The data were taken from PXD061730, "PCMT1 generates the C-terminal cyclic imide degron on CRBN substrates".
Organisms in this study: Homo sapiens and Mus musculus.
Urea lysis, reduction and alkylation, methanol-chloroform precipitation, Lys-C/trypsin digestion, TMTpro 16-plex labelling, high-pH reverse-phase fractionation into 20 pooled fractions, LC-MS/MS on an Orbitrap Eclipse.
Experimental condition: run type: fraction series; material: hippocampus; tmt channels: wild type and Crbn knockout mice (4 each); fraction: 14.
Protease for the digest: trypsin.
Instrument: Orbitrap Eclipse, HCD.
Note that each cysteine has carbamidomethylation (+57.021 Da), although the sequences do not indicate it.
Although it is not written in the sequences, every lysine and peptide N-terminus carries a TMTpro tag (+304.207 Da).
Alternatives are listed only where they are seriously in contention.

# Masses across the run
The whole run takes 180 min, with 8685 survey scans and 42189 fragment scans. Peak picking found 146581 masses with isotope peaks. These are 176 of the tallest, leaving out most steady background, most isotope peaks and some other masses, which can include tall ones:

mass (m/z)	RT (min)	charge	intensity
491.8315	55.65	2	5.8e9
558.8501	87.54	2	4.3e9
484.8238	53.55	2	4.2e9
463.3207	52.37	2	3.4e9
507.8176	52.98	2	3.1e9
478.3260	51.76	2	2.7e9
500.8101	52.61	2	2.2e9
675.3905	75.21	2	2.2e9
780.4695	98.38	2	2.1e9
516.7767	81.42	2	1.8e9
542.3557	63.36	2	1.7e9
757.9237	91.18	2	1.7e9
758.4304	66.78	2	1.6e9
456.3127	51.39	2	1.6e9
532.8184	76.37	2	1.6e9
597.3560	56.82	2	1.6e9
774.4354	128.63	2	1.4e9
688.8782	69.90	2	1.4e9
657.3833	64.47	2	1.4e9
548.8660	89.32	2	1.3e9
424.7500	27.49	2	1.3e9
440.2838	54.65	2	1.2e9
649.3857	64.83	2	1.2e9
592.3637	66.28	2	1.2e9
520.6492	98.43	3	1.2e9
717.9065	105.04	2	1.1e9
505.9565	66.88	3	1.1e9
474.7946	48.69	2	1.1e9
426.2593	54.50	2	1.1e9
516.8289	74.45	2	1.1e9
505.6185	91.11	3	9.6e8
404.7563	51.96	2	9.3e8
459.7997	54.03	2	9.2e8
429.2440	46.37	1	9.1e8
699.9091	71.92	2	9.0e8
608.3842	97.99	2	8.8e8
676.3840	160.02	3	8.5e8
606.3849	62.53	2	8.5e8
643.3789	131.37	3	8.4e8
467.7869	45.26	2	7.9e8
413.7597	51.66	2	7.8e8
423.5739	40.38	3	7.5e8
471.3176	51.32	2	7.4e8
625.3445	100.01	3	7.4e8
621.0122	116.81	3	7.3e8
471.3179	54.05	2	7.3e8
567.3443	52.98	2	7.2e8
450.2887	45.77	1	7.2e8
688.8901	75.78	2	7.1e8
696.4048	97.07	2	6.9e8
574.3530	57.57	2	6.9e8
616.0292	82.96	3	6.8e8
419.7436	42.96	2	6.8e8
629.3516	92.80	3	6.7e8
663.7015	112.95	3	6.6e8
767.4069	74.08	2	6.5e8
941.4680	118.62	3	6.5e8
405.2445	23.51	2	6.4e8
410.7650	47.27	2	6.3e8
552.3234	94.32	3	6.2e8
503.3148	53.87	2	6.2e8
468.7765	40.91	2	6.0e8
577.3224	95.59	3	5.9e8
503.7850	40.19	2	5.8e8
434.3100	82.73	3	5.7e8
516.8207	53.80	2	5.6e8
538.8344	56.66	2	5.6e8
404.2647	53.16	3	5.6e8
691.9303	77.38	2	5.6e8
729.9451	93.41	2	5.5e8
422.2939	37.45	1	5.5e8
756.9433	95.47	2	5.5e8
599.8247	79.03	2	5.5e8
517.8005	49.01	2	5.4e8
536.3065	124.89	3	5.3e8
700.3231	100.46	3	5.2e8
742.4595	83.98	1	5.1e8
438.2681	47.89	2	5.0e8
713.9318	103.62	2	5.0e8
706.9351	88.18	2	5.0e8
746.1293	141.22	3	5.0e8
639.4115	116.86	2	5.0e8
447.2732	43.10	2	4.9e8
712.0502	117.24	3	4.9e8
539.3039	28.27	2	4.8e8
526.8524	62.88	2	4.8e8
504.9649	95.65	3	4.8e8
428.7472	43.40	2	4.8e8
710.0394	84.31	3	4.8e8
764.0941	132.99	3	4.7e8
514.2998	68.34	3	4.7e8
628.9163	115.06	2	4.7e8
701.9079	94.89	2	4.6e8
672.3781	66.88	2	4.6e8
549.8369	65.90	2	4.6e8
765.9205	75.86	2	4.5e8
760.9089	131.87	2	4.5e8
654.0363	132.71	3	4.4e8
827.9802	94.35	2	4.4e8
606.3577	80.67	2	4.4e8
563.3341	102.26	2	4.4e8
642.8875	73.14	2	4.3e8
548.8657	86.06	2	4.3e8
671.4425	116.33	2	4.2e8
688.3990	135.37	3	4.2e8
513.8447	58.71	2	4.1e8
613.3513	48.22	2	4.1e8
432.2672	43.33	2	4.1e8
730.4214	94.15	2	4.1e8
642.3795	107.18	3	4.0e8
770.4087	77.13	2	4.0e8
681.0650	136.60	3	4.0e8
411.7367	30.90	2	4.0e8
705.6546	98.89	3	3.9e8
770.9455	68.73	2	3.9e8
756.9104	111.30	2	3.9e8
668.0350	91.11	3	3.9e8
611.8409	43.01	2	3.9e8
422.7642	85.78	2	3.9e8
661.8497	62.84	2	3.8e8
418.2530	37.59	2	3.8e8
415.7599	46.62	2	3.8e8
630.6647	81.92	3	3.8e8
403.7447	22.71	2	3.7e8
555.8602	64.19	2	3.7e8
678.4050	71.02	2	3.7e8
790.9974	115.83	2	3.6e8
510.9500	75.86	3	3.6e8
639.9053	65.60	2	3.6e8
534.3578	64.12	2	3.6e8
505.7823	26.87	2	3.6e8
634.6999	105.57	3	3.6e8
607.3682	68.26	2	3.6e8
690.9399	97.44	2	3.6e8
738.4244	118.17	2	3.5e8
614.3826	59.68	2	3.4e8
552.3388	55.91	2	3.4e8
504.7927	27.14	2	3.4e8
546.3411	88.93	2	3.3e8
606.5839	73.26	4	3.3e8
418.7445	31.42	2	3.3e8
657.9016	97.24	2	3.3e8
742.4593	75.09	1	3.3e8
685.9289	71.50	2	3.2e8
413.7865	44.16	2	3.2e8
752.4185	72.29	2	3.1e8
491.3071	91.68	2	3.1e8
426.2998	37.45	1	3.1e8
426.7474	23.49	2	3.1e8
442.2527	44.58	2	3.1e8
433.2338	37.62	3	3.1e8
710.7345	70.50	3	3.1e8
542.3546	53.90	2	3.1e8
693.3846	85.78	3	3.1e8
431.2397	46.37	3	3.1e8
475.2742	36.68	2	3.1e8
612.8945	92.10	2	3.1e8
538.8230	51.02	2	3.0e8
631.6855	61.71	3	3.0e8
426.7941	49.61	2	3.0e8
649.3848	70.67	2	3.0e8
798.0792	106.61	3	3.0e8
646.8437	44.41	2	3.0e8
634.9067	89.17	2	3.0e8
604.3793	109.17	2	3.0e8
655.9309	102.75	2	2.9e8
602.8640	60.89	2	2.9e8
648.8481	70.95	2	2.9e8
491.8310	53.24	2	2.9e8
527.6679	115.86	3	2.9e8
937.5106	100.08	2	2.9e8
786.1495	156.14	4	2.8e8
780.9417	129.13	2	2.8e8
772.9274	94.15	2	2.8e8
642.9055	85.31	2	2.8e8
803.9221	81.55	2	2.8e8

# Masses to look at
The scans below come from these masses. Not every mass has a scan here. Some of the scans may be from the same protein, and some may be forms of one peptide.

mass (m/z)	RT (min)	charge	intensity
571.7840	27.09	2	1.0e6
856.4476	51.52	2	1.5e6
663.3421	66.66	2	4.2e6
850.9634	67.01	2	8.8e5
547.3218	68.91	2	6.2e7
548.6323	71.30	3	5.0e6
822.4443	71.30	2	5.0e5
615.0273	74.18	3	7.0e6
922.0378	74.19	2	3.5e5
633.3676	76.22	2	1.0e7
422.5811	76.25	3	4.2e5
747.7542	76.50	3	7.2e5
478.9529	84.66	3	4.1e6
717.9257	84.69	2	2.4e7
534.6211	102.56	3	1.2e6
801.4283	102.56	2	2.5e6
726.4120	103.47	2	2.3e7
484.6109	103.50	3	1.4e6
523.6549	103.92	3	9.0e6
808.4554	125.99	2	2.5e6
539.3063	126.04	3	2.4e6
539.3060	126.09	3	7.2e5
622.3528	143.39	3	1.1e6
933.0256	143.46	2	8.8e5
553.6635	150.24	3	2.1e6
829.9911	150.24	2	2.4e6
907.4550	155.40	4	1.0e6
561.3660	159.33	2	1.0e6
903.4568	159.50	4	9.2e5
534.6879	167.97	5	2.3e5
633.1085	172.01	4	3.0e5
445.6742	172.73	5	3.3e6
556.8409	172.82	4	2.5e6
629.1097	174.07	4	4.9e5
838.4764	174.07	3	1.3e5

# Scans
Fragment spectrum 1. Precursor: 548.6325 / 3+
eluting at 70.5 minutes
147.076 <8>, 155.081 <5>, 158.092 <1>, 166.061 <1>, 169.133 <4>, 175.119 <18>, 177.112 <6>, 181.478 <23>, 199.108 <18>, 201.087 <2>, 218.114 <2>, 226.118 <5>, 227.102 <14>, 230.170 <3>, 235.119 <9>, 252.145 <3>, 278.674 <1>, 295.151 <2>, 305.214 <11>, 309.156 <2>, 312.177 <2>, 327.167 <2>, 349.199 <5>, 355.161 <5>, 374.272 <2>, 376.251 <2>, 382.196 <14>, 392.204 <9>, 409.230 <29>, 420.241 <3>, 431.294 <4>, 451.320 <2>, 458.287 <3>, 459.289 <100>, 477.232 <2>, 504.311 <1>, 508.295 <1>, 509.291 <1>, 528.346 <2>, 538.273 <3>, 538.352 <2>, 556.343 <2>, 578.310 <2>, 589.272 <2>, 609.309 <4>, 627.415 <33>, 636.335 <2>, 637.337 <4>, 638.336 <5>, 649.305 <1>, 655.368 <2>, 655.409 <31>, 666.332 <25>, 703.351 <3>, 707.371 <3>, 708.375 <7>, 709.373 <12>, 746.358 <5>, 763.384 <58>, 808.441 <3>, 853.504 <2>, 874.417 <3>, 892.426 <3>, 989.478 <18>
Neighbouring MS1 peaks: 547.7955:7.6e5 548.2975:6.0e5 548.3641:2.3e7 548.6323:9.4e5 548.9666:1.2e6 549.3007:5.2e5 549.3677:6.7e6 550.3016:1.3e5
Sequence: PGPVPEPGAEPHR (prob. 99%)
From: Protein bassoon (Bsn, O88737)
Fragment ions: 155.081: int(GP) | 158.092: y1-NH3 | 175.119: y1 | 199.108: int(PE-CO) | 201.087: int(AE) | 226.118: int(PGA) | 227.102: int(PE) | 235.119: int(PH) | 295.151: y2-NH3 | 305.214: intact tag | 312.177: y2 | 355.161: int(EPGA) | 374.272: a1 | 382.196: y7++ | 392.204: y3-NH3 | 409.230: y3 | 431.294: a2 | 459.289: b2 | 528.346: a3 | 538.273: y4 | 556.343: b3 | 589.272: int(PGAEPH) | 609.309: y5 | 627.415: a4 | 649.305: y6-NH3 | 655.409: b4 | 666.332: y6 | 746.358: y7-NH3 | 763.384: y7 | 874.417: y8-H2O | 892.426: y8 | 989.478: y9

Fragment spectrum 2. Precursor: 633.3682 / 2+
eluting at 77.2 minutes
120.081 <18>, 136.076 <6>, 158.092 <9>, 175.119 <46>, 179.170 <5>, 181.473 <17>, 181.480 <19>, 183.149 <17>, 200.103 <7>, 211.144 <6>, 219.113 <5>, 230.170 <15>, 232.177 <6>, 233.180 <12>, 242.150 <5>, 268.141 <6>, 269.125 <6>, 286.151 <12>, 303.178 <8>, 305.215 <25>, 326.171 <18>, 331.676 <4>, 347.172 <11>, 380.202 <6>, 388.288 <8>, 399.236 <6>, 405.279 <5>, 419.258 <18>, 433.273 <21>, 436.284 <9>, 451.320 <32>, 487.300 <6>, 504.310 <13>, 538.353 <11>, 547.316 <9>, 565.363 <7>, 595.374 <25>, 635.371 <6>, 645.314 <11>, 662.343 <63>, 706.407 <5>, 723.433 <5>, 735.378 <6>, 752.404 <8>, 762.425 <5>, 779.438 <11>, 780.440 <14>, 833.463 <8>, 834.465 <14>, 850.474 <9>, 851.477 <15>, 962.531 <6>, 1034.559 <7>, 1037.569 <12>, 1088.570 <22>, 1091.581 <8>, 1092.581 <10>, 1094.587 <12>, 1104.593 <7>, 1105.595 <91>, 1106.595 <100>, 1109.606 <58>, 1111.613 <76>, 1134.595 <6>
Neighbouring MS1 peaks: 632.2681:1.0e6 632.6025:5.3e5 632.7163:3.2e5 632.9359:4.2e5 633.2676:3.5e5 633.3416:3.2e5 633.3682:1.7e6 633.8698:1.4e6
Sequence: QAQFALQR (prob. 99%)
From: Protein bassoon (Bsn, O88737)
Fragment ions: 120.081: imm F | 158.092: y1-NH3 | 175.119: y1 | 286.151: y2-NH3 | 303.178: y2 | 305.215: intact tag | 399.236: y3-NH3 | 405.279: a1 | 433.273: b1 | 487.300: y4 | 504.310: b2 | 762.425: y6 | 779.438: b4 | 833.463: y7 | 850.474: b5

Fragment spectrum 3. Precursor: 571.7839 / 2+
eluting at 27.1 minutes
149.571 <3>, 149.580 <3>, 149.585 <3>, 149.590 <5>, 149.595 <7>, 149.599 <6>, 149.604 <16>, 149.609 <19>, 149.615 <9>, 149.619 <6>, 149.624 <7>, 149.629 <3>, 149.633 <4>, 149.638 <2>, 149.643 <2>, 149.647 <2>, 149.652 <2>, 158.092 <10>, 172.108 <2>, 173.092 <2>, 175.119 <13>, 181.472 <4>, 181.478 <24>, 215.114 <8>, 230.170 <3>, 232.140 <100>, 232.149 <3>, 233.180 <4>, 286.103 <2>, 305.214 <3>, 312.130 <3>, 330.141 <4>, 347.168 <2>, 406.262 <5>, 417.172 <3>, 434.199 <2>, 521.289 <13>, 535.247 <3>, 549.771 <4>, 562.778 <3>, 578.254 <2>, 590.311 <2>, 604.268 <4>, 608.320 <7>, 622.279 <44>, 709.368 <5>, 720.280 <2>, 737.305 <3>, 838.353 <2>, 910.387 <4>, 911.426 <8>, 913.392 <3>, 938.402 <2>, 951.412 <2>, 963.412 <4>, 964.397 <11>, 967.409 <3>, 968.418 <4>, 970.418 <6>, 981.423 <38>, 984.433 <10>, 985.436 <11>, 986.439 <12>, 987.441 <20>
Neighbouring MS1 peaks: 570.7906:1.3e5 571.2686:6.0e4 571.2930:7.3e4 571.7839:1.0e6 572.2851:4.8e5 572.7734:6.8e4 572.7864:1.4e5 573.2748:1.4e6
Sequence: TDSTSDGR (prob. 99%)
From: Cytoplasmic dynein 1 heavy chain 1 (Dync1h1, Q9JHU4)
Fragment ions: 158.092: y1-NH3 | 175.119: y1 | 215.114: y2-NH3 | 232.140: y2 | 305.214: intact tag | 330.141: y3-NH3 | 347.168: y3 | 406.262: b1 | 417.172: y4-NH3 | 434.199: y4 | 521.289: b2 | 535.247: y5 | 562.778: parent-H2O++ | 590.311: b3-H2O | 604.268: y6-H2O | 608.320: b3 | 622.279: y6 | 709.368: b4 | 720.280: y7-NH3 | 737.305: y7 | 911.426: b6

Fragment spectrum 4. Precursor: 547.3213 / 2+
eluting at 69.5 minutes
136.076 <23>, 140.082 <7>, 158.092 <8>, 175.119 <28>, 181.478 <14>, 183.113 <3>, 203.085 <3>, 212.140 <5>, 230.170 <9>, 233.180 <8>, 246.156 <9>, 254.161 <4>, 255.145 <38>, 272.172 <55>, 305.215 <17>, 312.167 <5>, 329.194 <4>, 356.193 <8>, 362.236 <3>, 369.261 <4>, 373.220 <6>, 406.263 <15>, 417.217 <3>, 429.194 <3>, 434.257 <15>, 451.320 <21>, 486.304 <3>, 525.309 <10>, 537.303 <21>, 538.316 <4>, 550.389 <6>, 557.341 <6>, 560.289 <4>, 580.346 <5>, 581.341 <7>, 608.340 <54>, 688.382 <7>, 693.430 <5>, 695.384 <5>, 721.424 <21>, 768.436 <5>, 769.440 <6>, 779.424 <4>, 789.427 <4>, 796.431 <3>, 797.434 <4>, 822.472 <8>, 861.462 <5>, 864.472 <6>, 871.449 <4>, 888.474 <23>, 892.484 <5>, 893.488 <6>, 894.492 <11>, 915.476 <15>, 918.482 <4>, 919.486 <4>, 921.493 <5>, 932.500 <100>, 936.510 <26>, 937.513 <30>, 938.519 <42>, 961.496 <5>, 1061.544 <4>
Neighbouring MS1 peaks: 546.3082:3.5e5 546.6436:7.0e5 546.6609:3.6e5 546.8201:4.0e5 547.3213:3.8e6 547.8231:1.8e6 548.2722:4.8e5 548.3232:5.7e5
Sequence: TMAITPR (prob. 99%)
From: Cytoplasmic dynein 1 heavy chain 1 (Dync1h1, Q9JHU4)
Fragment ions: 158.092: y1-NH3 | 175.119: y1 | 254.161: y2-H2O | 255.145: y2-NH3 | 272.172: y2 | 305.215: intact tag | 356.193: y3-NH3 | 373.220: y3 | 406.263: b1 | 417.217: int(MAIT) | 486.304: y4 | 537.303: b2 | 538.316: parent-H2O++ | 557.341: y5 | 580.346: a3 | 608.340: b3 | 688.382: y6 | 693.430: a4 | 721.424: b4 | 822.472: b5

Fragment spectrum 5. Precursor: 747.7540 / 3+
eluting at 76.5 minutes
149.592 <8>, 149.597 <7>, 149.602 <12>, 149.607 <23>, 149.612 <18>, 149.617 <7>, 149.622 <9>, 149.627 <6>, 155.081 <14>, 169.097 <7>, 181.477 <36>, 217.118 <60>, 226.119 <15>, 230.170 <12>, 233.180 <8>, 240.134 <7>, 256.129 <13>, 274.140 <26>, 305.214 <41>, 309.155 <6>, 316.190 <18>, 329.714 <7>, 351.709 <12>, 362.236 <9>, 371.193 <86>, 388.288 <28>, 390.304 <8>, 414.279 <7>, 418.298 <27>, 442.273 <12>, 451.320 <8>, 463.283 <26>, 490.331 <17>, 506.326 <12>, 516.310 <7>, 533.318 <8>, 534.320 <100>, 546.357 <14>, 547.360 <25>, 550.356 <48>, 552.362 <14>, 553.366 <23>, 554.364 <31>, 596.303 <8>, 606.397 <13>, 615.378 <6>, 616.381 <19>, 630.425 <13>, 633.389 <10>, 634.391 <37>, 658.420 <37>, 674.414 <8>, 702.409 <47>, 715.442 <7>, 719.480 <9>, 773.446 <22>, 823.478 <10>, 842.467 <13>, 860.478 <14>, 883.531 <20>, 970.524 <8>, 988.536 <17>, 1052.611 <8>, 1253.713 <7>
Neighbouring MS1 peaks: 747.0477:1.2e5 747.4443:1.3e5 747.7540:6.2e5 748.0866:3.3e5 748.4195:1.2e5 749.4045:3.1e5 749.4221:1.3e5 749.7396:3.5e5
Sequence: GTAPAASQPAGKPQPGPT (prob. 99%)
From: Protein bassoon (Bsn, O88737)
Fragment ions: 155.081: int(PG) | 169.097: int(AP) | 217.118: y2 | 226.119: int(QP) | 240.134: int(APA) | 256.129: y3-H2O | 274.140: y3 | 305.214: intact tag | 362.236: b1 | 371.193: y4 | 463.283: b2 | 490.331: int(GK) | 506.326: a3 | 516.310: b3-H2O | 534.320: b3 | 596.303: y6 | 658.420: int(KPQ) | 674.414: a5 | 702.409: b5 | 715.442: int(GKPQ) | 773.446: b6 | 823.478: b12++ | 842.467: b7-H2O | 860.478: b7 | 883.531: int(PAGKPQ) | 970.524: b8-H2O | 988.536: b8 | 1253.713: y10

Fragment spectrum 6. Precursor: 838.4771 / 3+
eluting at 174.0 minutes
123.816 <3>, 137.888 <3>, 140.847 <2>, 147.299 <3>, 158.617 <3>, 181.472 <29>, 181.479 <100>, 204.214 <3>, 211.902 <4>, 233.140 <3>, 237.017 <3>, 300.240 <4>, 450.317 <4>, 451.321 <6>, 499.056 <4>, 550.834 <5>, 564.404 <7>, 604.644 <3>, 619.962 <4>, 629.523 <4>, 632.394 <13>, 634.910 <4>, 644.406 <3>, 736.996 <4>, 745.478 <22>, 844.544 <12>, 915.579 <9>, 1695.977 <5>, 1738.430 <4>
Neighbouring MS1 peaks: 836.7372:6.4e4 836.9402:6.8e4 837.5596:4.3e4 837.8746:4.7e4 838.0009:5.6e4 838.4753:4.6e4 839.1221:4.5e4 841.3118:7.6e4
Sequence: DVLLVAQGEMALEEFLK (prob. 90%)
From: Cytoplasmic dynein 1 heavy chain 1 (Dync1h1, Q9JHU4)
Fragment ions: 451.321: y1 | 564.404: y2 | 632.394: b3 | 745.478: b4 | 844.544: b5 | 915.579: b6

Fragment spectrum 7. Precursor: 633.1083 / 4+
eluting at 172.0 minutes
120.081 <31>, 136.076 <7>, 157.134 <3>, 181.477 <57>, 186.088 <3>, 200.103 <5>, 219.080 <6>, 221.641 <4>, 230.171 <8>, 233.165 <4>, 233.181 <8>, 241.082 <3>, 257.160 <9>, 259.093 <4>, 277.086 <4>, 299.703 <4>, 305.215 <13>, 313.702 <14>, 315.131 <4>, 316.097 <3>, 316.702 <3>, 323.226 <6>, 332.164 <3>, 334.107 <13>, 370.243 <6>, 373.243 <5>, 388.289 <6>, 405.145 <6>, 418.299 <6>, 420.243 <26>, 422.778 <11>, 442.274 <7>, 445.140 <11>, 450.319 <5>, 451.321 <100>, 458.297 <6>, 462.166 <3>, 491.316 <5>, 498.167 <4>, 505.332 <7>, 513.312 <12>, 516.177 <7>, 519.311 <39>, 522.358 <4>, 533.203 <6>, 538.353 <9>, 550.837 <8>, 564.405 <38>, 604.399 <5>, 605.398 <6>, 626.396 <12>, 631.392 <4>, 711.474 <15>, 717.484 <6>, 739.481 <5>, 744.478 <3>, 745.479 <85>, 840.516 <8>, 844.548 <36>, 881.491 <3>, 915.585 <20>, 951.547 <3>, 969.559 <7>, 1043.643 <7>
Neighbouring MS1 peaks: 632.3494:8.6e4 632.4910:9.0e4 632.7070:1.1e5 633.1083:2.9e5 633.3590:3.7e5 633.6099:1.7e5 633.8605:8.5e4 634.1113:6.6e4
Relative to scan 6, the neutral mass is about 15.99 Da heavier. The peaks in common include scan 6's b4, b5, b6, y1 and y2.
Sequence: DVLLVAQGEM(ox)ALEEFLK (prob. 99%)
From: Cytoplasmic dynein 1 heavy chain 1 (Dync1h1, Q9JHU4)
Fragment ions: 120.081: imm F | 186.088: int(QG) | 200.103: int(AQ) | 219.080: int(M(ox)A) | 241.082: int(EE-H2O) | 259.093: int(EE) | 277.086: int(EM(ox)) | 305.215: intact tag | 315.131: int(QGE) | 316.097: int(GEM(ox)-H2O) | 332.164: int(M(ox)AL) | 334.107: int(GEM(ox)) | 405.145: int(GEM(ox)A) | 420.243: b1 | 451.321: y1 | 462.166: int(QGEM(ox)) | 491.316: a2 | 519.311: b2 | 564.405: y2 | 604.399: a3 | 711.474: y3 | 717.484: a4 | 745.479: b4 | 840.516: y4 | 844.548: b5 | 915.585: b6 | 951.547: y5-H2O | 969.559: y5 | 1043.643: b7

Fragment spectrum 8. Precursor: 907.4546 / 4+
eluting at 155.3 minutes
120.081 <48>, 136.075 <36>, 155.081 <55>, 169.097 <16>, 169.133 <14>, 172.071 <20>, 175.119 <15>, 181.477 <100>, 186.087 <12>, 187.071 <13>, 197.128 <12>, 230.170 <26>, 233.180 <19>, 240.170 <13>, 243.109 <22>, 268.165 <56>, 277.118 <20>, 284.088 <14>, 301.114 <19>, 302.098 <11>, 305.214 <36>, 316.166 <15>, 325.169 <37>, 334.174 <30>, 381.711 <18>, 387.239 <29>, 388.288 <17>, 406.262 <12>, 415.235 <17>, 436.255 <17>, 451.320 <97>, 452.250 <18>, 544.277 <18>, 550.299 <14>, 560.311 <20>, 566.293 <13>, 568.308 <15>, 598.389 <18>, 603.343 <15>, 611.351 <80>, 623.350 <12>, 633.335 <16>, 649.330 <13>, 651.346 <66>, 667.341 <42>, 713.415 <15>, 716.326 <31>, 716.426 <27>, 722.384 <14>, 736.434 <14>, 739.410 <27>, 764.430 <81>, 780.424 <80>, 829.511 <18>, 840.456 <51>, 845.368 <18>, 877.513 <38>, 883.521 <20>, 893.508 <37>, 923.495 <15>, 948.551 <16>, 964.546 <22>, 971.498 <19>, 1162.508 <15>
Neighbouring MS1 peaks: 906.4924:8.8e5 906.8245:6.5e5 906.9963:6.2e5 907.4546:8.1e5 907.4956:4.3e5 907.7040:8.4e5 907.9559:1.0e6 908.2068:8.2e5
Sequence: M(ox)NTLLANGEVPGLFEGDEYATLMTQCK (prob. 85%)
From: Cytoplasmic dynein 1 heavy chain 1 (Dync1h1, Q9JHU4)
Fragment ions: 120.081: imm F | 136.075: imm Y | 243.109: int(ANG) | 268.165: int(PGL) | 284.088: int(EGD-H2O) | 301.114: int(NGE) | 302.098: int(EGD) | 305.214: intact tag | 415.235: int(PGLF) | 451.320: y1 | 452.250: b1 | 544.277: int(PGLFE) | 566.293: b2 | 603.343: b3-CH4SO | 611.351: y2 | 649.330: b3-H2O | 667.341: b3 | 716.426: b4-CH4SO | 722.384: y3-NH3 | 739.410: y3 | 780.424: b4 | 829.511: b5-CH4SO | 840.456: y4 | 893.508: b5 | 964.546: b6 | 971.498: y5

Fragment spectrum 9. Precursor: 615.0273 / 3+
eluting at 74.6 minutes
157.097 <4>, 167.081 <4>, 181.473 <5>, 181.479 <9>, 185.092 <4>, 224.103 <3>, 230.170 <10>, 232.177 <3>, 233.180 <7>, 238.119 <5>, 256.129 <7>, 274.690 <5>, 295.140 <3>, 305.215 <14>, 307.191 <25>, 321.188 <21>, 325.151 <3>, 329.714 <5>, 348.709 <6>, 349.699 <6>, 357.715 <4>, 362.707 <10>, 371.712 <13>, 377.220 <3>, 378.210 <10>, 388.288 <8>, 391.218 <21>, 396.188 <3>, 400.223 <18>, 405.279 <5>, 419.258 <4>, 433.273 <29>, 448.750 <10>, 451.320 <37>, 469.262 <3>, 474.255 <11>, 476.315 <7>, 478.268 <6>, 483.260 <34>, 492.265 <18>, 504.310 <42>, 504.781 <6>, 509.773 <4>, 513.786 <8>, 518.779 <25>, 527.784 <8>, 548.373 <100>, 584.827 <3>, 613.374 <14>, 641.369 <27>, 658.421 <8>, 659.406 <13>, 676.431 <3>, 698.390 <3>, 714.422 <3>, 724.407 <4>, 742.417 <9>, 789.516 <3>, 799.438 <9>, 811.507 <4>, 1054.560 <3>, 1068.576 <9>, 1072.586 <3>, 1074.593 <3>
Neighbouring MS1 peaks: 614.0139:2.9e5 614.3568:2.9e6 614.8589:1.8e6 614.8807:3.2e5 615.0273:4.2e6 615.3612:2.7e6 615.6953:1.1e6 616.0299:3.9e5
Sequence: QAHTGPSALQPK (prob. 99%)
From: Protein bassoon (Bsn, O88737)
Fragment ions: 157.097: int(PS-CO) | 167.081: int(PS-H2O) | 185.092: int(PS) | 238.119: int(TGP-H2O) | 256.129: int(TGP) | 274.690: y2++ | 305.215: intact tag | 321.188: b3++ | 362.707: b4-H2O++ | 371.712: b4++ | 391.218: b5-H2O++ | 400.223: b5++ | 405.279: a1 | 433.273: b1 | 448.750: b6++ | 451.320: y1 | 476.315: a2 | 483.260: b7-H2O++ | 492.265: b7++ | 504.310: b2 | 518.779: b8-H2O++ | 527.784: b8++ | 548.373: y2 | 613.374: a3 | 641.369: b3 | 658.421: y3-H2O | 659.406: y3-NH3 | 676.431: y3 | 714.422: a4 | 724.407: b4-H2O | 742.417: b4 | 789.516: y4 | 799.438: b5 | 1054.560: b8

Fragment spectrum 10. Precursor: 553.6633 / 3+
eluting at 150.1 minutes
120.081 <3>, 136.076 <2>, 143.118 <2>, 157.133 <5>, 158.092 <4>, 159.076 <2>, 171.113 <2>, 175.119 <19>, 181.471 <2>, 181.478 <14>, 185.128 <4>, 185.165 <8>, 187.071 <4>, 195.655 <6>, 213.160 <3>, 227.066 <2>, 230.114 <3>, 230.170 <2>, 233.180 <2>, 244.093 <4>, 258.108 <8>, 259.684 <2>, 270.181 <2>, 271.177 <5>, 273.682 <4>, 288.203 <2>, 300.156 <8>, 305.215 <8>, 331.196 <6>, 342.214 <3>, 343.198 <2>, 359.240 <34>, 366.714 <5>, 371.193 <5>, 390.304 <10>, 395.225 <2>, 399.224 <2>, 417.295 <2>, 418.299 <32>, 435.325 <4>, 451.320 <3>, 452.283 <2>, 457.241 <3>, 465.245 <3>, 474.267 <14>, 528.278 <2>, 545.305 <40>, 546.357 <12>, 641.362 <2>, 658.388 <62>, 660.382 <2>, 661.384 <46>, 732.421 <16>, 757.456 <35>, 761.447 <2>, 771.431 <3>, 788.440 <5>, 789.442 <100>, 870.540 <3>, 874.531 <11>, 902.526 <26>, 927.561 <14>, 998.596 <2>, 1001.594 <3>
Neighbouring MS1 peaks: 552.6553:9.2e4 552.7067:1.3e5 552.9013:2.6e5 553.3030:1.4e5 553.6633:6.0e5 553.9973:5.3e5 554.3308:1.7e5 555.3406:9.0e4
Sequence: IQDAGLVLADALR (prob. 99%)
From: Hydroxyacid-oxoacid transhydrogenase, mitochondrial (Adhfe1, Q8R0N6)
Fragment ions: 143.118: int(GL-CO) | 157.133: int(LA-CO) | 158.092: y1-NH3 | 159.076: int(DA-CO) | 171.113: int(GL) | 175.119: y1 | 185.128: int(LA) | 185.165: int(LV-CO) | 187.071: int(DA) | 213.160: int(LV) | 244.093: int(QD) | 258.108: int(ADA) | 270.181: int(GLV) | 271.177: y2-NH3 | 288.203: y2 | 300.156: int(LAD) | 305.215: intact tag | 342.214: y3-NH3 | 359.240: y3 | 371.193: int(LADA) | 390.304: a1 | 399.224: int(VLAD) | 418.299: b1 | 457.241: y4-NH3 | 474.267: y4 | 528.278: y5-NH3 | 545.305: y5 | 546.357: b2 | 641.362: y6-NH3 | 658.388: y6 | 661.384: b3 | 732.421: b4 | 757.456: y7 | 761.447: a5 | 771.431: b5-H2O | 789.442: b5 | 870.540: y8 | 874.531: a6 | 902.526: b6 | 927.561: y9 | 998.596: y10 | 1001.594: b7

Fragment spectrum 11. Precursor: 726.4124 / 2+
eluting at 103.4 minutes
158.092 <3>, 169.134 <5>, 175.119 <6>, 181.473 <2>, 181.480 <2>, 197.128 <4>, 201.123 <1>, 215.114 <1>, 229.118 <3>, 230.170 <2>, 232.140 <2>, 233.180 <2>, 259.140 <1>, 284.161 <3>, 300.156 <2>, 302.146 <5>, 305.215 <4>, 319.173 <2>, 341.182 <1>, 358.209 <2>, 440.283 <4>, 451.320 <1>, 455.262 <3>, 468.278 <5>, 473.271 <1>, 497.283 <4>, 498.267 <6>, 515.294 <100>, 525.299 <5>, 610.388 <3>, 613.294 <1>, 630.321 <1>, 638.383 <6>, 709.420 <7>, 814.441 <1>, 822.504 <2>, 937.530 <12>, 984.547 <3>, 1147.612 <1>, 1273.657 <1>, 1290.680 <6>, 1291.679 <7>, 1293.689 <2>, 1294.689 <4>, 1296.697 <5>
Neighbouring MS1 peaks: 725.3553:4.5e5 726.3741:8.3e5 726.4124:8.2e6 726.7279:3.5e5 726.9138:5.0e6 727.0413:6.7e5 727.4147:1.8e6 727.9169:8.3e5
Sequence: YGLALDPVSGR (prob. 99%)
From: Protein bassoon (Bsn, O88737)
Fragment ions: 158.092: y1-NH3 | 169.134: int(PV-CO) | 175.119: y1 | 197.128: int(PV) | 201.123: int(LD-CO) | 215.114: y2-NH3 | 229.118: int(LD) | 232.140: y2 | 284.161: int(PVS) | 300.156: int(ALD) | 302.146: y3-NH3 | 305.215: intact tag | 319.173: y3 | 341.182: int(PVSG) | 440.283: a1 | 455.262: y9-H2O++ | 468.278: b1 | 497.283: y5-H2O | 498.267: y5-NH3 | 515.294: y5 | 525.299: b2 | 610.388: a3 | 613.294: y6-NH3 | 630.321: y6 | 638.383: b3 | 709.420: b4 | 814.441: y8 | 822.504: b5 | 937.530: b6 | 984.547: y10

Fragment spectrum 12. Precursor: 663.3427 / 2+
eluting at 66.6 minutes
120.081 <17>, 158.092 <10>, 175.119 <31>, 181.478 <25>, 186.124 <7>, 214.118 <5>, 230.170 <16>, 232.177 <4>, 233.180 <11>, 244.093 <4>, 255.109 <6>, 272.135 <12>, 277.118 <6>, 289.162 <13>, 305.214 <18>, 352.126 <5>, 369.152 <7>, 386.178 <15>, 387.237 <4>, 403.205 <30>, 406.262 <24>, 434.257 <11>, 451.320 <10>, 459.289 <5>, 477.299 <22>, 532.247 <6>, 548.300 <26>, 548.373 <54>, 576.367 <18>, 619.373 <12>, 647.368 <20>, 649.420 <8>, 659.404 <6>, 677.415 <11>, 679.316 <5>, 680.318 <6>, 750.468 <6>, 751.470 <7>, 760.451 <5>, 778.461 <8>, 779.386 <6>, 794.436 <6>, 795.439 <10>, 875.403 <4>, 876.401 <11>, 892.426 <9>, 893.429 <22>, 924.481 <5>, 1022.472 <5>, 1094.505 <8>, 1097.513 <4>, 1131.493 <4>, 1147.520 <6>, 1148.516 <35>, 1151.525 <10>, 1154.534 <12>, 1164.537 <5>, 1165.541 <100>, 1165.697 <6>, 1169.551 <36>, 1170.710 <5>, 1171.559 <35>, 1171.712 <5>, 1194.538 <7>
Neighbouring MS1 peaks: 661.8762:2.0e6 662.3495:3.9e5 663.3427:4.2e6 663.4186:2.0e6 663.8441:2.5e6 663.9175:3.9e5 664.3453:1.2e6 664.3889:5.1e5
Sequence: ENVFENNR (prob. 99%)
From: MICAL-like protein 1 (Micall1, Q8BGT6)
Fragment ions: 120.081: imm F | 158.092: y1-NH3 | 175.119: y1 | 272.135: y2-NH3 | 289.162: y2 | 305.214: intact tag | 386.178: y3-NH3 | 403.205: y3 | 406.262: a1 | 434.257: b1 | 532.247: y4 | 548.300: b2 | 619.373: a3 | 647.368: b3 | 679.316: y5 | 794.436: b4 | 875.403: y7-NH3 | 892.426: y7

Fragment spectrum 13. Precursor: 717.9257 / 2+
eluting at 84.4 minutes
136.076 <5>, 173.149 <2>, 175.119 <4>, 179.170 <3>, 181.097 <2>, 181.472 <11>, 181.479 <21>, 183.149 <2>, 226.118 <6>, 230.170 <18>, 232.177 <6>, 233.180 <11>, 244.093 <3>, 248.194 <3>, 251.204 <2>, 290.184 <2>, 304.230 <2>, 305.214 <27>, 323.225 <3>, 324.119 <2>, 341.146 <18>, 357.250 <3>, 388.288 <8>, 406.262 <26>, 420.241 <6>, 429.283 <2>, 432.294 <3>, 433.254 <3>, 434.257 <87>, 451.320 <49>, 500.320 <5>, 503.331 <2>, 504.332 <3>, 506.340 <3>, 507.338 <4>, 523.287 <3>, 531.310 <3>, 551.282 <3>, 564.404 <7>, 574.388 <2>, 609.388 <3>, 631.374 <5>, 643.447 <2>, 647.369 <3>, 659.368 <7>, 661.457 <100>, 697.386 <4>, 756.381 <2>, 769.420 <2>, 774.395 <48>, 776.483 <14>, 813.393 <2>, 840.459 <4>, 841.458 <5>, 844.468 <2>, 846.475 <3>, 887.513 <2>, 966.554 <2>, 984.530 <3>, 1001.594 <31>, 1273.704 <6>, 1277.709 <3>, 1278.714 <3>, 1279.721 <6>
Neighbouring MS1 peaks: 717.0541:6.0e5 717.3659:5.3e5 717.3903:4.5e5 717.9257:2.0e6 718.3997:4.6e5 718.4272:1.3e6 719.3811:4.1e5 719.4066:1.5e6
Sequence: EPQDPLK (prob. 99%)
From: Protein bassoon (Bsn, O88737)
Fragment ions: 226.118: int(PQ) | 244.093: int(QD) | 305.214: intact tag | 341.146: int(PQD) | 406.262: a1 | 434.257: b1 | 451.320: y1 | 531.310: b2 | 551.282: int(PQDPL) | 564.404: y2 | 631.374: a3 | 643.447: y3-H2O | 659.368: b3 | 661.457: y3 | 756.381: b4-H2O | 774.395: b4 | 776.483: y4 | 887.513: y5-NH3 | 984.530: b6 | 1001.594: y6

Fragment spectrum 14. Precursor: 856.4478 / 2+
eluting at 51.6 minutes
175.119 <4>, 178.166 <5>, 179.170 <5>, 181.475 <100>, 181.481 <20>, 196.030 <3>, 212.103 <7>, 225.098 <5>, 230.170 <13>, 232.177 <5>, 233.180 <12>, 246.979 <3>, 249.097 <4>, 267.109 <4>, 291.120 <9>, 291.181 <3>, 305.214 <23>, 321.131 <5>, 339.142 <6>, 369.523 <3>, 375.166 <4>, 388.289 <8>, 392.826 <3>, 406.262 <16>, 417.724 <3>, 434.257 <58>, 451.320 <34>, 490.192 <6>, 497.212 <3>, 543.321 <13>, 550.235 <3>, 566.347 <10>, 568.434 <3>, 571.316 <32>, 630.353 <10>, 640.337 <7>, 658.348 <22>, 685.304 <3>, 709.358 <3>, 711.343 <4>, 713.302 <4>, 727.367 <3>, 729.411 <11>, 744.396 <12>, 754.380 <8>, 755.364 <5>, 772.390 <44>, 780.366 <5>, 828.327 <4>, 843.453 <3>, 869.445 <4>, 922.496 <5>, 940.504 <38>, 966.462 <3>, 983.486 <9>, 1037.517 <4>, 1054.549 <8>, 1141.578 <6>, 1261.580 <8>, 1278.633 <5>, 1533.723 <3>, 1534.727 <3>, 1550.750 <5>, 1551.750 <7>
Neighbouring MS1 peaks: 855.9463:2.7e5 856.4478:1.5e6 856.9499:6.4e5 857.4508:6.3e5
Sequence: EHSNPNYDK (prob. 99%)
From: Cytoplasmic dynein 1 heavy chain 1 (Dync1h1, Q9JHU4)
Fragment ions: 212.103: int(NP) | 225.098: int(HS) | 305.214: intact tag | 321.131: int(HSN-H2O) | 339.142: int(HSN) | 375.166: int(PNY) | 406.262: a1 | 434.257: b1 | 451.320: y1 | 490.192: int(PNYD) | 543.321: a2 | 566.347: y2 | 571.316: b2 | 630.353: a3 | 640.337: b3-H2O | 658.348: b3 | 729.411: y3 | 744.396: a4 | 754.380: b4-H2O | 755.364: b4-NH3 | 772.390: b4 | 843.453: y4 | 869.445: b5 | 922.496: y5-H2O | 940.504: y5 | 966.462: b6-NH3 | 983.486: b6 | 1037.517: y6-NH3 | 1054.549: y6 | 1141.578: y7 | 1261.580: b8 | 1278.633: y8

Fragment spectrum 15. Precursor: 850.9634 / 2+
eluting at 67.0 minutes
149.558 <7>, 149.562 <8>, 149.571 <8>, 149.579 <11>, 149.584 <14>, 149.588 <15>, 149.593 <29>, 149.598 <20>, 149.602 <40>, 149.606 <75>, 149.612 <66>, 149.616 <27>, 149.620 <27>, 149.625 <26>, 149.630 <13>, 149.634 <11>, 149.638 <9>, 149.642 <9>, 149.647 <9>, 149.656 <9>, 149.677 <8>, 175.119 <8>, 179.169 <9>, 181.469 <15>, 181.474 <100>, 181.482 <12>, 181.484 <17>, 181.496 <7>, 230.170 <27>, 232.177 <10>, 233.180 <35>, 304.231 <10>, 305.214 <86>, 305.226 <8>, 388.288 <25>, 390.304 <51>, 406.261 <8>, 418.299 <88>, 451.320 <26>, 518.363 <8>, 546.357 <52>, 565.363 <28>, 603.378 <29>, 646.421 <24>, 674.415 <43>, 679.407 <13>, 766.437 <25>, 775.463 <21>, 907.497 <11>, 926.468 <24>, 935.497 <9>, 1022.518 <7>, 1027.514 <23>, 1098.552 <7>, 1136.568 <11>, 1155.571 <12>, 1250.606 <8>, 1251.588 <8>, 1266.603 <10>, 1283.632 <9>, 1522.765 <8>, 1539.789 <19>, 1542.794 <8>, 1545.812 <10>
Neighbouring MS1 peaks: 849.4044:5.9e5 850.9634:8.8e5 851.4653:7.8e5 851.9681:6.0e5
Sequence: LQGATCSNNK (prob. 99%)
From: Cytoplasmic dynein 1 heavy chain 1 (Dync1h1, Q9JHU4)
Fragment ions: 305.214: intact tag | 390.304: a1 | 418.299: b1 | 451.320: y1 | 518.363: a2 | 546.357: b2 | 565.363: y2 | 603.378: b3 | 646.421: a4 | 674.415: b4 | 679.407: y3 | 766.437: y4 | 775.463: b5 | 907.497: a6 | 926.468: y5 | 935.497: b6 | 1022.518: b7 | 1027.514: y6 | 1098.552: y7 | 1136.568: b8 | 1155.571: y8 | 1250.606: b9 | 1266.603: y9-NH3 | 1283.632: y9

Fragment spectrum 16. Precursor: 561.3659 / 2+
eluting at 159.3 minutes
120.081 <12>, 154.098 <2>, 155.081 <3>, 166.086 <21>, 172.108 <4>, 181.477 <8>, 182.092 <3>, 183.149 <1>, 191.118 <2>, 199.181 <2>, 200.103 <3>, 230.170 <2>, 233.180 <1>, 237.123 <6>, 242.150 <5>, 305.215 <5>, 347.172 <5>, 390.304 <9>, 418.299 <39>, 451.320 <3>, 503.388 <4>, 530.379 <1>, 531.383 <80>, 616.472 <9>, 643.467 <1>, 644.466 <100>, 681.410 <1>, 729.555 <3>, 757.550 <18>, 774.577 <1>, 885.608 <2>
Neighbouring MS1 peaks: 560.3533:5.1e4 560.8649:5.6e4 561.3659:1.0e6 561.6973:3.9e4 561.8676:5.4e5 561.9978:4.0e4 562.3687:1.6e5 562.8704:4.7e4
Sequence: LLLIQAF (prob. 99%)
From: Cytoplasmic dynein 1 heavy chain 1 (Dync1h1, Q9JHU4)
Fragment ions: 120.081: imm F | 166.086: y1 | 172.108: int(QA-CO) | 200.103: int(QA) | 237.123: y2 | 242.150: int(IQ) | 305.215: intact tag | 347.172: y3-H2O | 390.304: a1 | 418.299: b1 | 503.388: a2 | 531.383: b2 | 616.472: a3 | 644.466: b3 | 729.555: a4 | 757.550: b4 | 885.608: b5

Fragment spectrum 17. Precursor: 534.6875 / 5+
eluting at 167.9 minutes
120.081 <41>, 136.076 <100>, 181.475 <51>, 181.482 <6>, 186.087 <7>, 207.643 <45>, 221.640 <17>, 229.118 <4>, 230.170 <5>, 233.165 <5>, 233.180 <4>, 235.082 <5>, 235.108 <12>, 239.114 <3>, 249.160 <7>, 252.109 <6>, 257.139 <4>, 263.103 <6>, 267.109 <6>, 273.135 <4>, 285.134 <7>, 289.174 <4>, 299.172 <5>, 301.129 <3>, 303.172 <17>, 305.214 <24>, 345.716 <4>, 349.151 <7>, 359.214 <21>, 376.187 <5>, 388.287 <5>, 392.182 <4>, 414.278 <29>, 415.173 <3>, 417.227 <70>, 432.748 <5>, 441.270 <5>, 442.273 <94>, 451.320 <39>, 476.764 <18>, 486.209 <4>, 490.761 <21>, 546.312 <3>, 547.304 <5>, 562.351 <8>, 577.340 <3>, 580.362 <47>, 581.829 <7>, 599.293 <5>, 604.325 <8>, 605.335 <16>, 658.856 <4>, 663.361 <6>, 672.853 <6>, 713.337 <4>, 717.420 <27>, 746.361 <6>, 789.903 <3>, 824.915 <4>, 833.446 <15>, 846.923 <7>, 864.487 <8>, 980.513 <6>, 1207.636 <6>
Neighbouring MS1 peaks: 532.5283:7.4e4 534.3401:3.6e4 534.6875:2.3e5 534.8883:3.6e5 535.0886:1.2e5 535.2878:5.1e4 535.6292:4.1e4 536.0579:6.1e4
Sequence: HYLDFINHYANLFHEK (prob. 99%)
From: Cytoplasmic dynein 1 heavy chain 1 (Dync1h1, Q9JHU4)
Fragment ions: 120.081: imm F | 136.076: imm Y | 186.087: int(AN) | 221.640: b1++ | 229.118: int(LD) | 235.108: int(YA) | 239.114: int(HE-CO) | 252.109: int(NH) | 257.139: int(FH-CO) | 263.103: int(DF) | 267.109: int(HE) | 273.135: int(HY-CO) | 285.134: int(FH) | 299.172: int(ANL) | 301.129: int(HY) | 303.172: b2++ | 305.214: intact tag | 349.151: int(YAN) | 359.214: y3++ | 376.187: int(LDF) | 392.182: int(YLD) | 414.278: a1 | 415.173: int(NHY) | 417.227: b4++ | 432.748: y4++ | 442.273: b1 | 451.320: y1 | 486.209: int(NHYA) | 490.761: b5++ | 546.312: y6++ | 547.304: b6++ | 562.351: y2-H2O | 577.340: a2 | 580.362: y2 | 581.829: y7++ | 604.325: b7++ | 605.335: b2 | 663.361: y8++ | 672.853: b8++ | 717.420: y3 | 789.903: b10++ | 833.446: b4 | 846.923: b11++ | 864.487: y4 | 980.513: b5 | 1207.636: b7

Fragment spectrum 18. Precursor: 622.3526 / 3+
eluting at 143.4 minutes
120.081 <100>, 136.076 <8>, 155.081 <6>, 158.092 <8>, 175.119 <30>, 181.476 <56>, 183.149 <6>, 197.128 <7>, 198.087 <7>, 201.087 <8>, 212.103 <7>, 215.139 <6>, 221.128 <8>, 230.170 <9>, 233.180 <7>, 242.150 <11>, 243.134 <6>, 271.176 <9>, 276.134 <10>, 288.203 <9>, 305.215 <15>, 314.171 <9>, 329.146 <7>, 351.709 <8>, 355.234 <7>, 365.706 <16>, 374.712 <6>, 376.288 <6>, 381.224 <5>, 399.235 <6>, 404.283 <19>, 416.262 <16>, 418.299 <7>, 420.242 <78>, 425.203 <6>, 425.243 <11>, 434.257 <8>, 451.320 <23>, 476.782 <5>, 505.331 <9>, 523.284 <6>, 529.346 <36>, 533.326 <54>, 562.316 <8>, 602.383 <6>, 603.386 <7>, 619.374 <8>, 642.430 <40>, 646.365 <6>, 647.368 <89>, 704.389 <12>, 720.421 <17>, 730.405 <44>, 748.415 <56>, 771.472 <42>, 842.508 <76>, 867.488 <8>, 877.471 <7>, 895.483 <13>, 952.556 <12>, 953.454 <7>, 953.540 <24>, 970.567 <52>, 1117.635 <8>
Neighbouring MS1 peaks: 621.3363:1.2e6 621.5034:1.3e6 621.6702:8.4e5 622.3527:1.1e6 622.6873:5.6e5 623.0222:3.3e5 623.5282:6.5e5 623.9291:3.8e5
Sequence: DINTFQAEILQLR (prob. 99%)
From: GRIP and coiled-coil domain-containing protein 2 (Gcc2, Q8CHG3)
Fragment ions: 120.081: imm F | 158.092: y1-NH3 | 175.119: y1 | 201.087: int(AE) | 215.139: int(EI-CO) | 242.150: int(LQ) | 243.134: int(EI) | 271.176: y2-NH3 | 276.134: int(FQ) | 288.203: y2 | 305.215: intact tag | 314.171: int(AEI) | 329.146: int(QAE) | 355.234: int(ILQ) | 399.235: y3-NH3 | 416.262: y3 | 420.242: b1 | 476.782: y8-H2O++ | 505.331: a2 | 529.346: y4 | 533.326: b2 | 619.374: a3 | 642.430: y5 | 647.368: b3 | 720.421: a4 | 730.405: b4-H2O | 748.415: b4 | 771.472: y6 | 842.508: y7 | 867.488: a5 | 877.471: b5-H2O | 895.483: b5 | 952.556: y8-H2O | 953.540: y8-NH3 | 970.567: y8 | 1117.635: y9

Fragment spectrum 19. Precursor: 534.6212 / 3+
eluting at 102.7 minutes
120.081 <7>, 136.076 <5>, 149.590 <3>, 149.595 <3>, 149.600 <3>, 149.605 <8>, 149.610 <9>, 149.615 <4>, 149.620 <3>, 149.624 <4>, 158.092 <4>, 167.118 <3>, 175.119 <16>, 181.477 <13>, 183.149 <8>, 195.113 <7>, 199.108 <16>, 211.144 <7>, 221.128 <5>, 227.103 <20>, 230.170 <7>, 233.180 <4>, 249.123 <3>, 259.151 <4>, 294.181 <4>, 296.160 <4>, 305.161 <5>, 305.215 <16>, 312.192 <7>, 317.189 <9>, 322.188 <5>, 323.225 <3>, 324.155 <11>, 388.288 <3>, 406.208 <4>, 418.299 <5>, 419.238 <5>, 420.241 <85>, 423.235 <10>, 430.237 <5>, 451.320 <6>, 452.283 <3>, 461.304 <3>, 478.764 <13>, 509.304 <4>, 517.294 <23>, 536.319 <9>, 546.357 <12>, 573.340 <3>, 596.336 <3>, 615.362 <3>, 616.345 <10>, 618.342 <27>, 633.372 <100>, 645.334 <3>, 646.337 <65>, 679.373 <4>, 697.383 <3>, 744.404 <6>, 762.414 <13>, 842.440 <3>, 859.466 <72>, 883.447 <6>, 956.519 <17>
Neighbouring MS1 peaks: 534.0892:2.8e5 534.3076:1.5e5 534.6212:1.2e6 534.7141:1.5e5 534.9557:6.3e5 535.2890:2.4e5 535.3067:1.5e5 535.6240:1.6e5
Sequence: DPEPPEPLTFR (prob. 99%)
From: Protein bassoon (Bsn, O88737)
Fragment ions: 120.081: imm F | 158.092: y1-NH3 | 167.118: int(PP-CO) | 175.119: y1 | 183.149: int(PL-CO) | 195.113: int(PP) | 199.108: int(PE-CO) | 211.144: int(PL) | 221.128: int(TF-CO) | 227.103: int(PE) | 249.123: int(TF) | 294.181: int(PLT-H2O) | 305.161: y2-NH3 | 305.215: intact tag | 312.192: int(PLT) | 317.189: y5++ | 322.188: y2 | 324.155: int(PEP) | 406.208: y3-NH3 | 420.241: b1 | 423.235: y3 | 430.237: y7++ | 478.764: y8++ | 517.294: b2 | 536.319: y4 | 615.362: y5-H2O | 616.345: y5-NH3 | 618.342: a3 | 633.372: y5 | 646.337: b3 | 744.404: y6-H2O | 762.414: y6 | 842.440: y7-NH3 | 859.466: y7 | 956.519: y8

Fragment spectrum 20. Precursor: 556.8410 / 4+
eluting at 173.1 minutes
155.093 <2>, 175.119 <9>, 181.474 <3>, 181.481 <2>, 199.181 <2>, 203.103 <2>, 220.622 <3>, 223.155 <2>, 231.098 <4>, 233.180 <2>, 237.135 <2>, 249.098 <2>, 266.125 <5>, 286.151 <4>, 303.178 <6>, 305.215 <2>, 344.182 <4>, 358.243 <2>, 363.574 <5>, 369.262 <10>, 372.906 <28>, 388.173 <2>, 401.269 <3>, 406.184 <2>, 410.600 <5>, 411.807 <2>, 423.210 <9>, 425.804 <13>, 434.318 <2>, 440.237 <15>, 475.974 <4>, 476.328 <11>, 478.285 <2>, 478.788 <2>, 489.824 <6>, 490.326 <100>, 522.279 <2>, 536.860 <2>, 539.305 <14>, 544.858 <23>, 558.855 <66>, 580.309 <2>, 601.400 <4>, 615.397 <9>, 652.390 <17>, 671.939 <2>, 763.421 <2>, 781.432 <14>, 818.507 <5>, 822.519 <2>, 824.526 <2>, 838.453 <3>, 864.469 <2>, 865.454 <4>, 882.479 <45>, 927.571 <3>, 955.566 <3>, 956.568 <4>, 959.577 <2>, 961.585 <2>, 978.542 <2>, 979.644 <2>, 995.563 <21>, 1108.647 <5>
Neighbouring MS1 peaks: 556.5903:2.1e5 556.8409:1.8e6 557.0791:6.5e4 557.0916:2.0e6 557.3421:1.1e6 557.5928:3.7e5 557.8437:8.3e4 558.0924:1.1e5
Sequence: KLEHLITELVHQR (prob. 99%)
From: Cytoplasmic dynein 1 heavy chain 1 (Dync1h1, Q9JHU4)
Fragment ions: 175.119: y1 | 203.103: int(TE-CO) | 220.622: y3++ | 231.098: int(TE) | 237.135: int(VH) | 266.125: int(HQ) | 286.151: y2-NH3 | 303.178: y2 | 305.215: intact tag | 344.182: int(ITE) | 369.262: b1++ | 372.906: b4+++ | 410.600: b5+++ | 423.210: y3-NH3 | 425.804: b2++ | 440.237: y3 | 490.326: b3++ | 522.279: y4-NH3 | 539.305: y4 | 558.855: b4++ | 615.397: b5++ | 652.390: y5 | 671.939: b6++ | 763.421: y6-H2O | 781.432: y6 | 864.469: y7-H2O | 865.454: y7-NH3 | 882.479: y7 | 961.585: b11++ | 978.542: y8-NH3 | 979.644: b3 | 995.563: y8 | 1108.647: y9

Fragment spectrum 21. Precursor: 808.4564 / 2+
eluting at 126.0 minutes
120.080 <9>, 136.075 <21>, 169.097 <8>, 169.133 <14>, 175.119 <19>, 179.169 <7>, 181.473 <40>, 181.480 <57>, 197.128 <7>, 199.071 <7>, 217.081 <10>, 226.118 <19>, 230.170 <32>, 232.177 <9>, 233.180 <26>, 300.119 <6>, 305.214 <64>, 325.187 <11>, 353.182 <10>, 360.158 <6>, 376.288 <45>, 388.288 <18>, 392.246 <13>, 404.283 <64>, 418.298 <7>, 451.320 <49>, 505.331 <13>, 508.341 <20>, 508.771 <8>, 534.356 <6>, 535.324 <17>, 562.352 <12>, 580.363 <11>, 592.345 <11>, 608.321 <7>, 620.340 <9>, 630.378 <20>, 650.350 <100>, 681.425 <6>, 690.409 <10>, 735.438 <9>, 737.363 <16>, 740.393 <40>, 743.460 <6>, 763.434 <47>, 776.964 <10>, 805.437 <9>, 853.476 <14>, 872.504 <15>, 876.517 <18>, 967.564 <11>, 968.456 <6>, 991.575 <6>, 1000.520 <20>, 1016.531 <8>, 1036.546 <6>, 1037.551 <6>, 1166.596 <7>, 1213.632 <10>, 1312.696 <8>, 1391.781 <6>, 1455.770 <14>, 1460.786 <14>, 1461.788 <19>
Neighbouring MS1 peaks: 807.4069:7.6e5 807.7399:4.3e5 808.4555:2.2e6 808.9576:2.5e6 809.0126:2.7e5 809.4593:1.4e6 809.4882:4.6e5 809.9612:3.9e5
Sequence: VMDLICEK (prob. 99%)
From: Ankyrin repeat and MYND domain-containing protein 2 (Ankmy2, Q3TPE9)
Fragment ions: 305.214: intact tag | 360.158: int(MDL) | 376.288: a1 | 404.283: b1 | 451.320: y1 | 535.324: b2 | 562.352: y2-H2O | 580.363: y2 | 650.350: b3 | 735.438: a4 | 740.393: y3 | 763.434: b4 | 853.476: y4 | 876.517: b5 | 1036.546: b6 | 1037.551: b6 isotope

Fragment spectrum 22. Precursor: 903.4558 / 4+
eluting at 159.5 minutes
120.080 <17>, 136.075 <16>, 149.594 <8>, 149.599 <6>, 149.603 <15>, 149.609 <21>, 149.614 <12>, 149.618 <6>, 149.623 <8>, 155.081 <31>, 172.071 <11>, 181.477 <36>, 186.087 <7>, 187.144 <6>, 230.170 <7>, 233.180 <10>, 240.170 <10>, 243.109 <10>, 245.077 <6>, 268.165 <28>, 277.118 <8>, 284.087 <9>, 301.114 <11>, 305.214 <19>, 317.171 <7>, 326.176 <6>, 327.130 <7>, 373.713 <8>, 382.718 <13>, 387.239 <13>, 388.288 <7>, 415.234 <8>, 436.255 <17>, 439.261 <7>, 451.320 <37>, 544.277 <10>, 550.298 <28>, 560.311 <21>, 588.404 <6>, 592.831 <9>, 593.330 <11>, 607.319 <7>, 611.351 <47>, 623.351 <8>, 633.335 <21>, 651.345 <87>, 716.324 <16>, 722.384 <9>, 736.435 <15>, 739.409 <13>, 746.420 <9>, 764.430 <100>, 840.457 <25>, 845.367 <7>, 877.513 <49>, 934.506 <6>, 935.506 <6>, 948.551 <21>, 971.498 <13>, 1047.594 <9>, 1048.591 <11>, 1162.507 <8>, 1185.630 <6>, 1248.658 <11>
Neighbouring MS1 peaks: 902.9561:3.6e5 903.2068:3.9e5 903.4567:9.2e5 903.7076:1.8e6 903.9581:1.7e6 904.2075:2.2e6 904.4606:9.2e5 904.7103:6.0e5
Compared with scan 8, this peptide measures about 16.00 Da lighter. The peaks in common include scan 8's y1, y2, y3, y4 and y5. Moved by the same mass: scan 8's b1 to 436.255, b2 to 550.298, b3 to 651.345, b4 to 764.430, b5 to 877.513.
Sequence: MNTLLANGEVPGLFEGDEYATLMTQCK (prob. 99%)
From: Cytoplasmic dynein 1 heavy chain 1 (Dync1h1, Q9JHU4)
Fragment ions: 120.080: imm F | 136.075: imm Y | 155.081: int(PG) | 172.071: int(NG) | 186.087: int(AN) | 243.109: int(ANG) | 245.077: int(DE) | 268.165: int(PGL) | 277.118: int(FE) | 301.114: int(NGE) | 305.214: intact tag | 415.234: int(PGLF) | 436.255: b1 | 451.320: y1 | 544.277: int(PGLFE) | 550.298: b2 | 611.351: y2 | 623.351: a3 | 633.335: b3-H2O | 651.345: b3 | 722.384: y3-NH3 | 736.435: a4 | 739.409: y3 | 746.420: b4-H2O | 764.430: b4 | 840.457: y4 | 877.513: b5 | 948.551: b6 | 971.498: y5 | 1185.630: y7 | 1248.658: b9

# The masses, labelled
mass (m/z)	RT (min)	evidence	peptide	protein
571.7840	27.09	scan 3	TDSTSDGR	Dync1h1
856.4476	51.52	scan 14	EHSNPNYDK	Dync1h1
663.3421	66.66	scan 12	ENVFENNR	Micall1
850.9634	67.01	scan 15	LQGATCSNNK	Dync1h1
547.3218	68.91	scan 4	TMAITPR	Dync1h1
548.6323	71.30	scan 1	PGPVPEPGAEPHR	Bsn
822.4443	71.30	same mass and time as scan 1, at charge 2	PGPVPEPGAEPHR	Bsn
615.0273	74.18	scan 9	QAHTGPSALQPK	Bsn
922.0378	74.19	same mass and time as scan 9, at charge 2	QAHTGPSALQPK	Bsn
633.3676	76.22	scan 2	QAQFALQR	Bsn
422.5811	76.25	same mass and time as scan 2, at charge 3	QAQFALQR	Bsn
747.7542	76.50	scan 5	GTAPAASQPAGKPQPGPT	Bsn
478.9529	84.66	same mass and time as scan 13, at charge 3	EPQDPLK	Bsn
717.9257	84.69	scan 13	EPQDPLK	Bsn
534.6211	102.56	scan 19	DPEPPEPLTFR	Bsn
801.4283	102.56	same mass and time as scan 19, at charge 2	DPEPPEPLTFR	Bsn
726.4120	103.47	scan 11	YGLALDPVSGR	Bsn
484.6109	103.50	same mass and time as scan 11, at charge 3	YGLALDPVSGR	Bsn
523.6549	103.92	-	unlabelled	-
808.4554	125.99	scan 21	VMDLICEK	Ankmy2
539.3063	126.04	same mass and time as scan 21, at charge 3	VMDLICEK	Ankmy2
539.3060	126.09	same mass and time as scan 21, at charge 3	VMDLICEK	Ankmy2
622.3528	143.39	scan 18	DINTFQAEILQLR	Gcc2
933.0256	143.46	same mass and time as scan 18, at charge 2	DINTFQAEILQLR	Gcc2
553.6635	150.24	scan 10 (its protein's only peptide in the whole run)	IQDAGLVLADALR	Adhfe1 (rests on one peptide)
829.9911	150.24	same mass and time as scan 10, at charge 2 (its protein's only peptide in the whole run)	IQDAGLVLADALR	Adhfe1 (rests on one peptide)
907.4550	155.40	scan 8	M(ox)NTLLANGEVPGLFEGDEYATLMTQCK	Dync1h1
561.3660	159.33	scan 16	LLLIQAF	Dync1h1
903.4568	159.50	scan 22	MNTLLANGEVPGLFEGDEYATLMTQCK	Dync1h1
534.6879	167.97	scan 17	HYLDFINHYANLFHEK	Dync1h1
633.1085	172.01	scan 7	DVLLVAQGEM(ox)ALEEFLK	Dync1h1
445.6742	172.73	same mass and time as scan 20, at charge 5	KLEHLITELVHQR	Dync1h1
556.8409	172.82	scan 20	KLEHLITELVHQR	Dync1h1
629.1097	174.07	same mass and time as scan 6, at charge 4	DVLLVAQGEMALEEFLK	Dync1h1
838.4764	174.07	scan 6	DVLLVAQGEMALEEFLK	Dync1h1

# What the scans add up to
- Scans 1, 2, 5, 9, 11, 13 and 19: 7 peptides of Protein bassoon (Bsn, O88737). These scans cover residues 1360-1366, 1699-1709, 1836-1848, 1951-1961, 2443-2450, 3736-3747 and 3824-3841 of its 3942 residues.
- Scans 3, 4, 6, 7, 8, 14, 15, 16, 17, 20 and 22: 9 peptides of Cytoplasmic dynein 1 heavy chain 1 (Dync1h1, Q9JHU4). These scans cover residues 1446-1462, 1805-1817, 1982-1990, 3006-3032, 3166-3188, 3988-3994, 4364-4371 and 4563-4572 of its 4644 residues.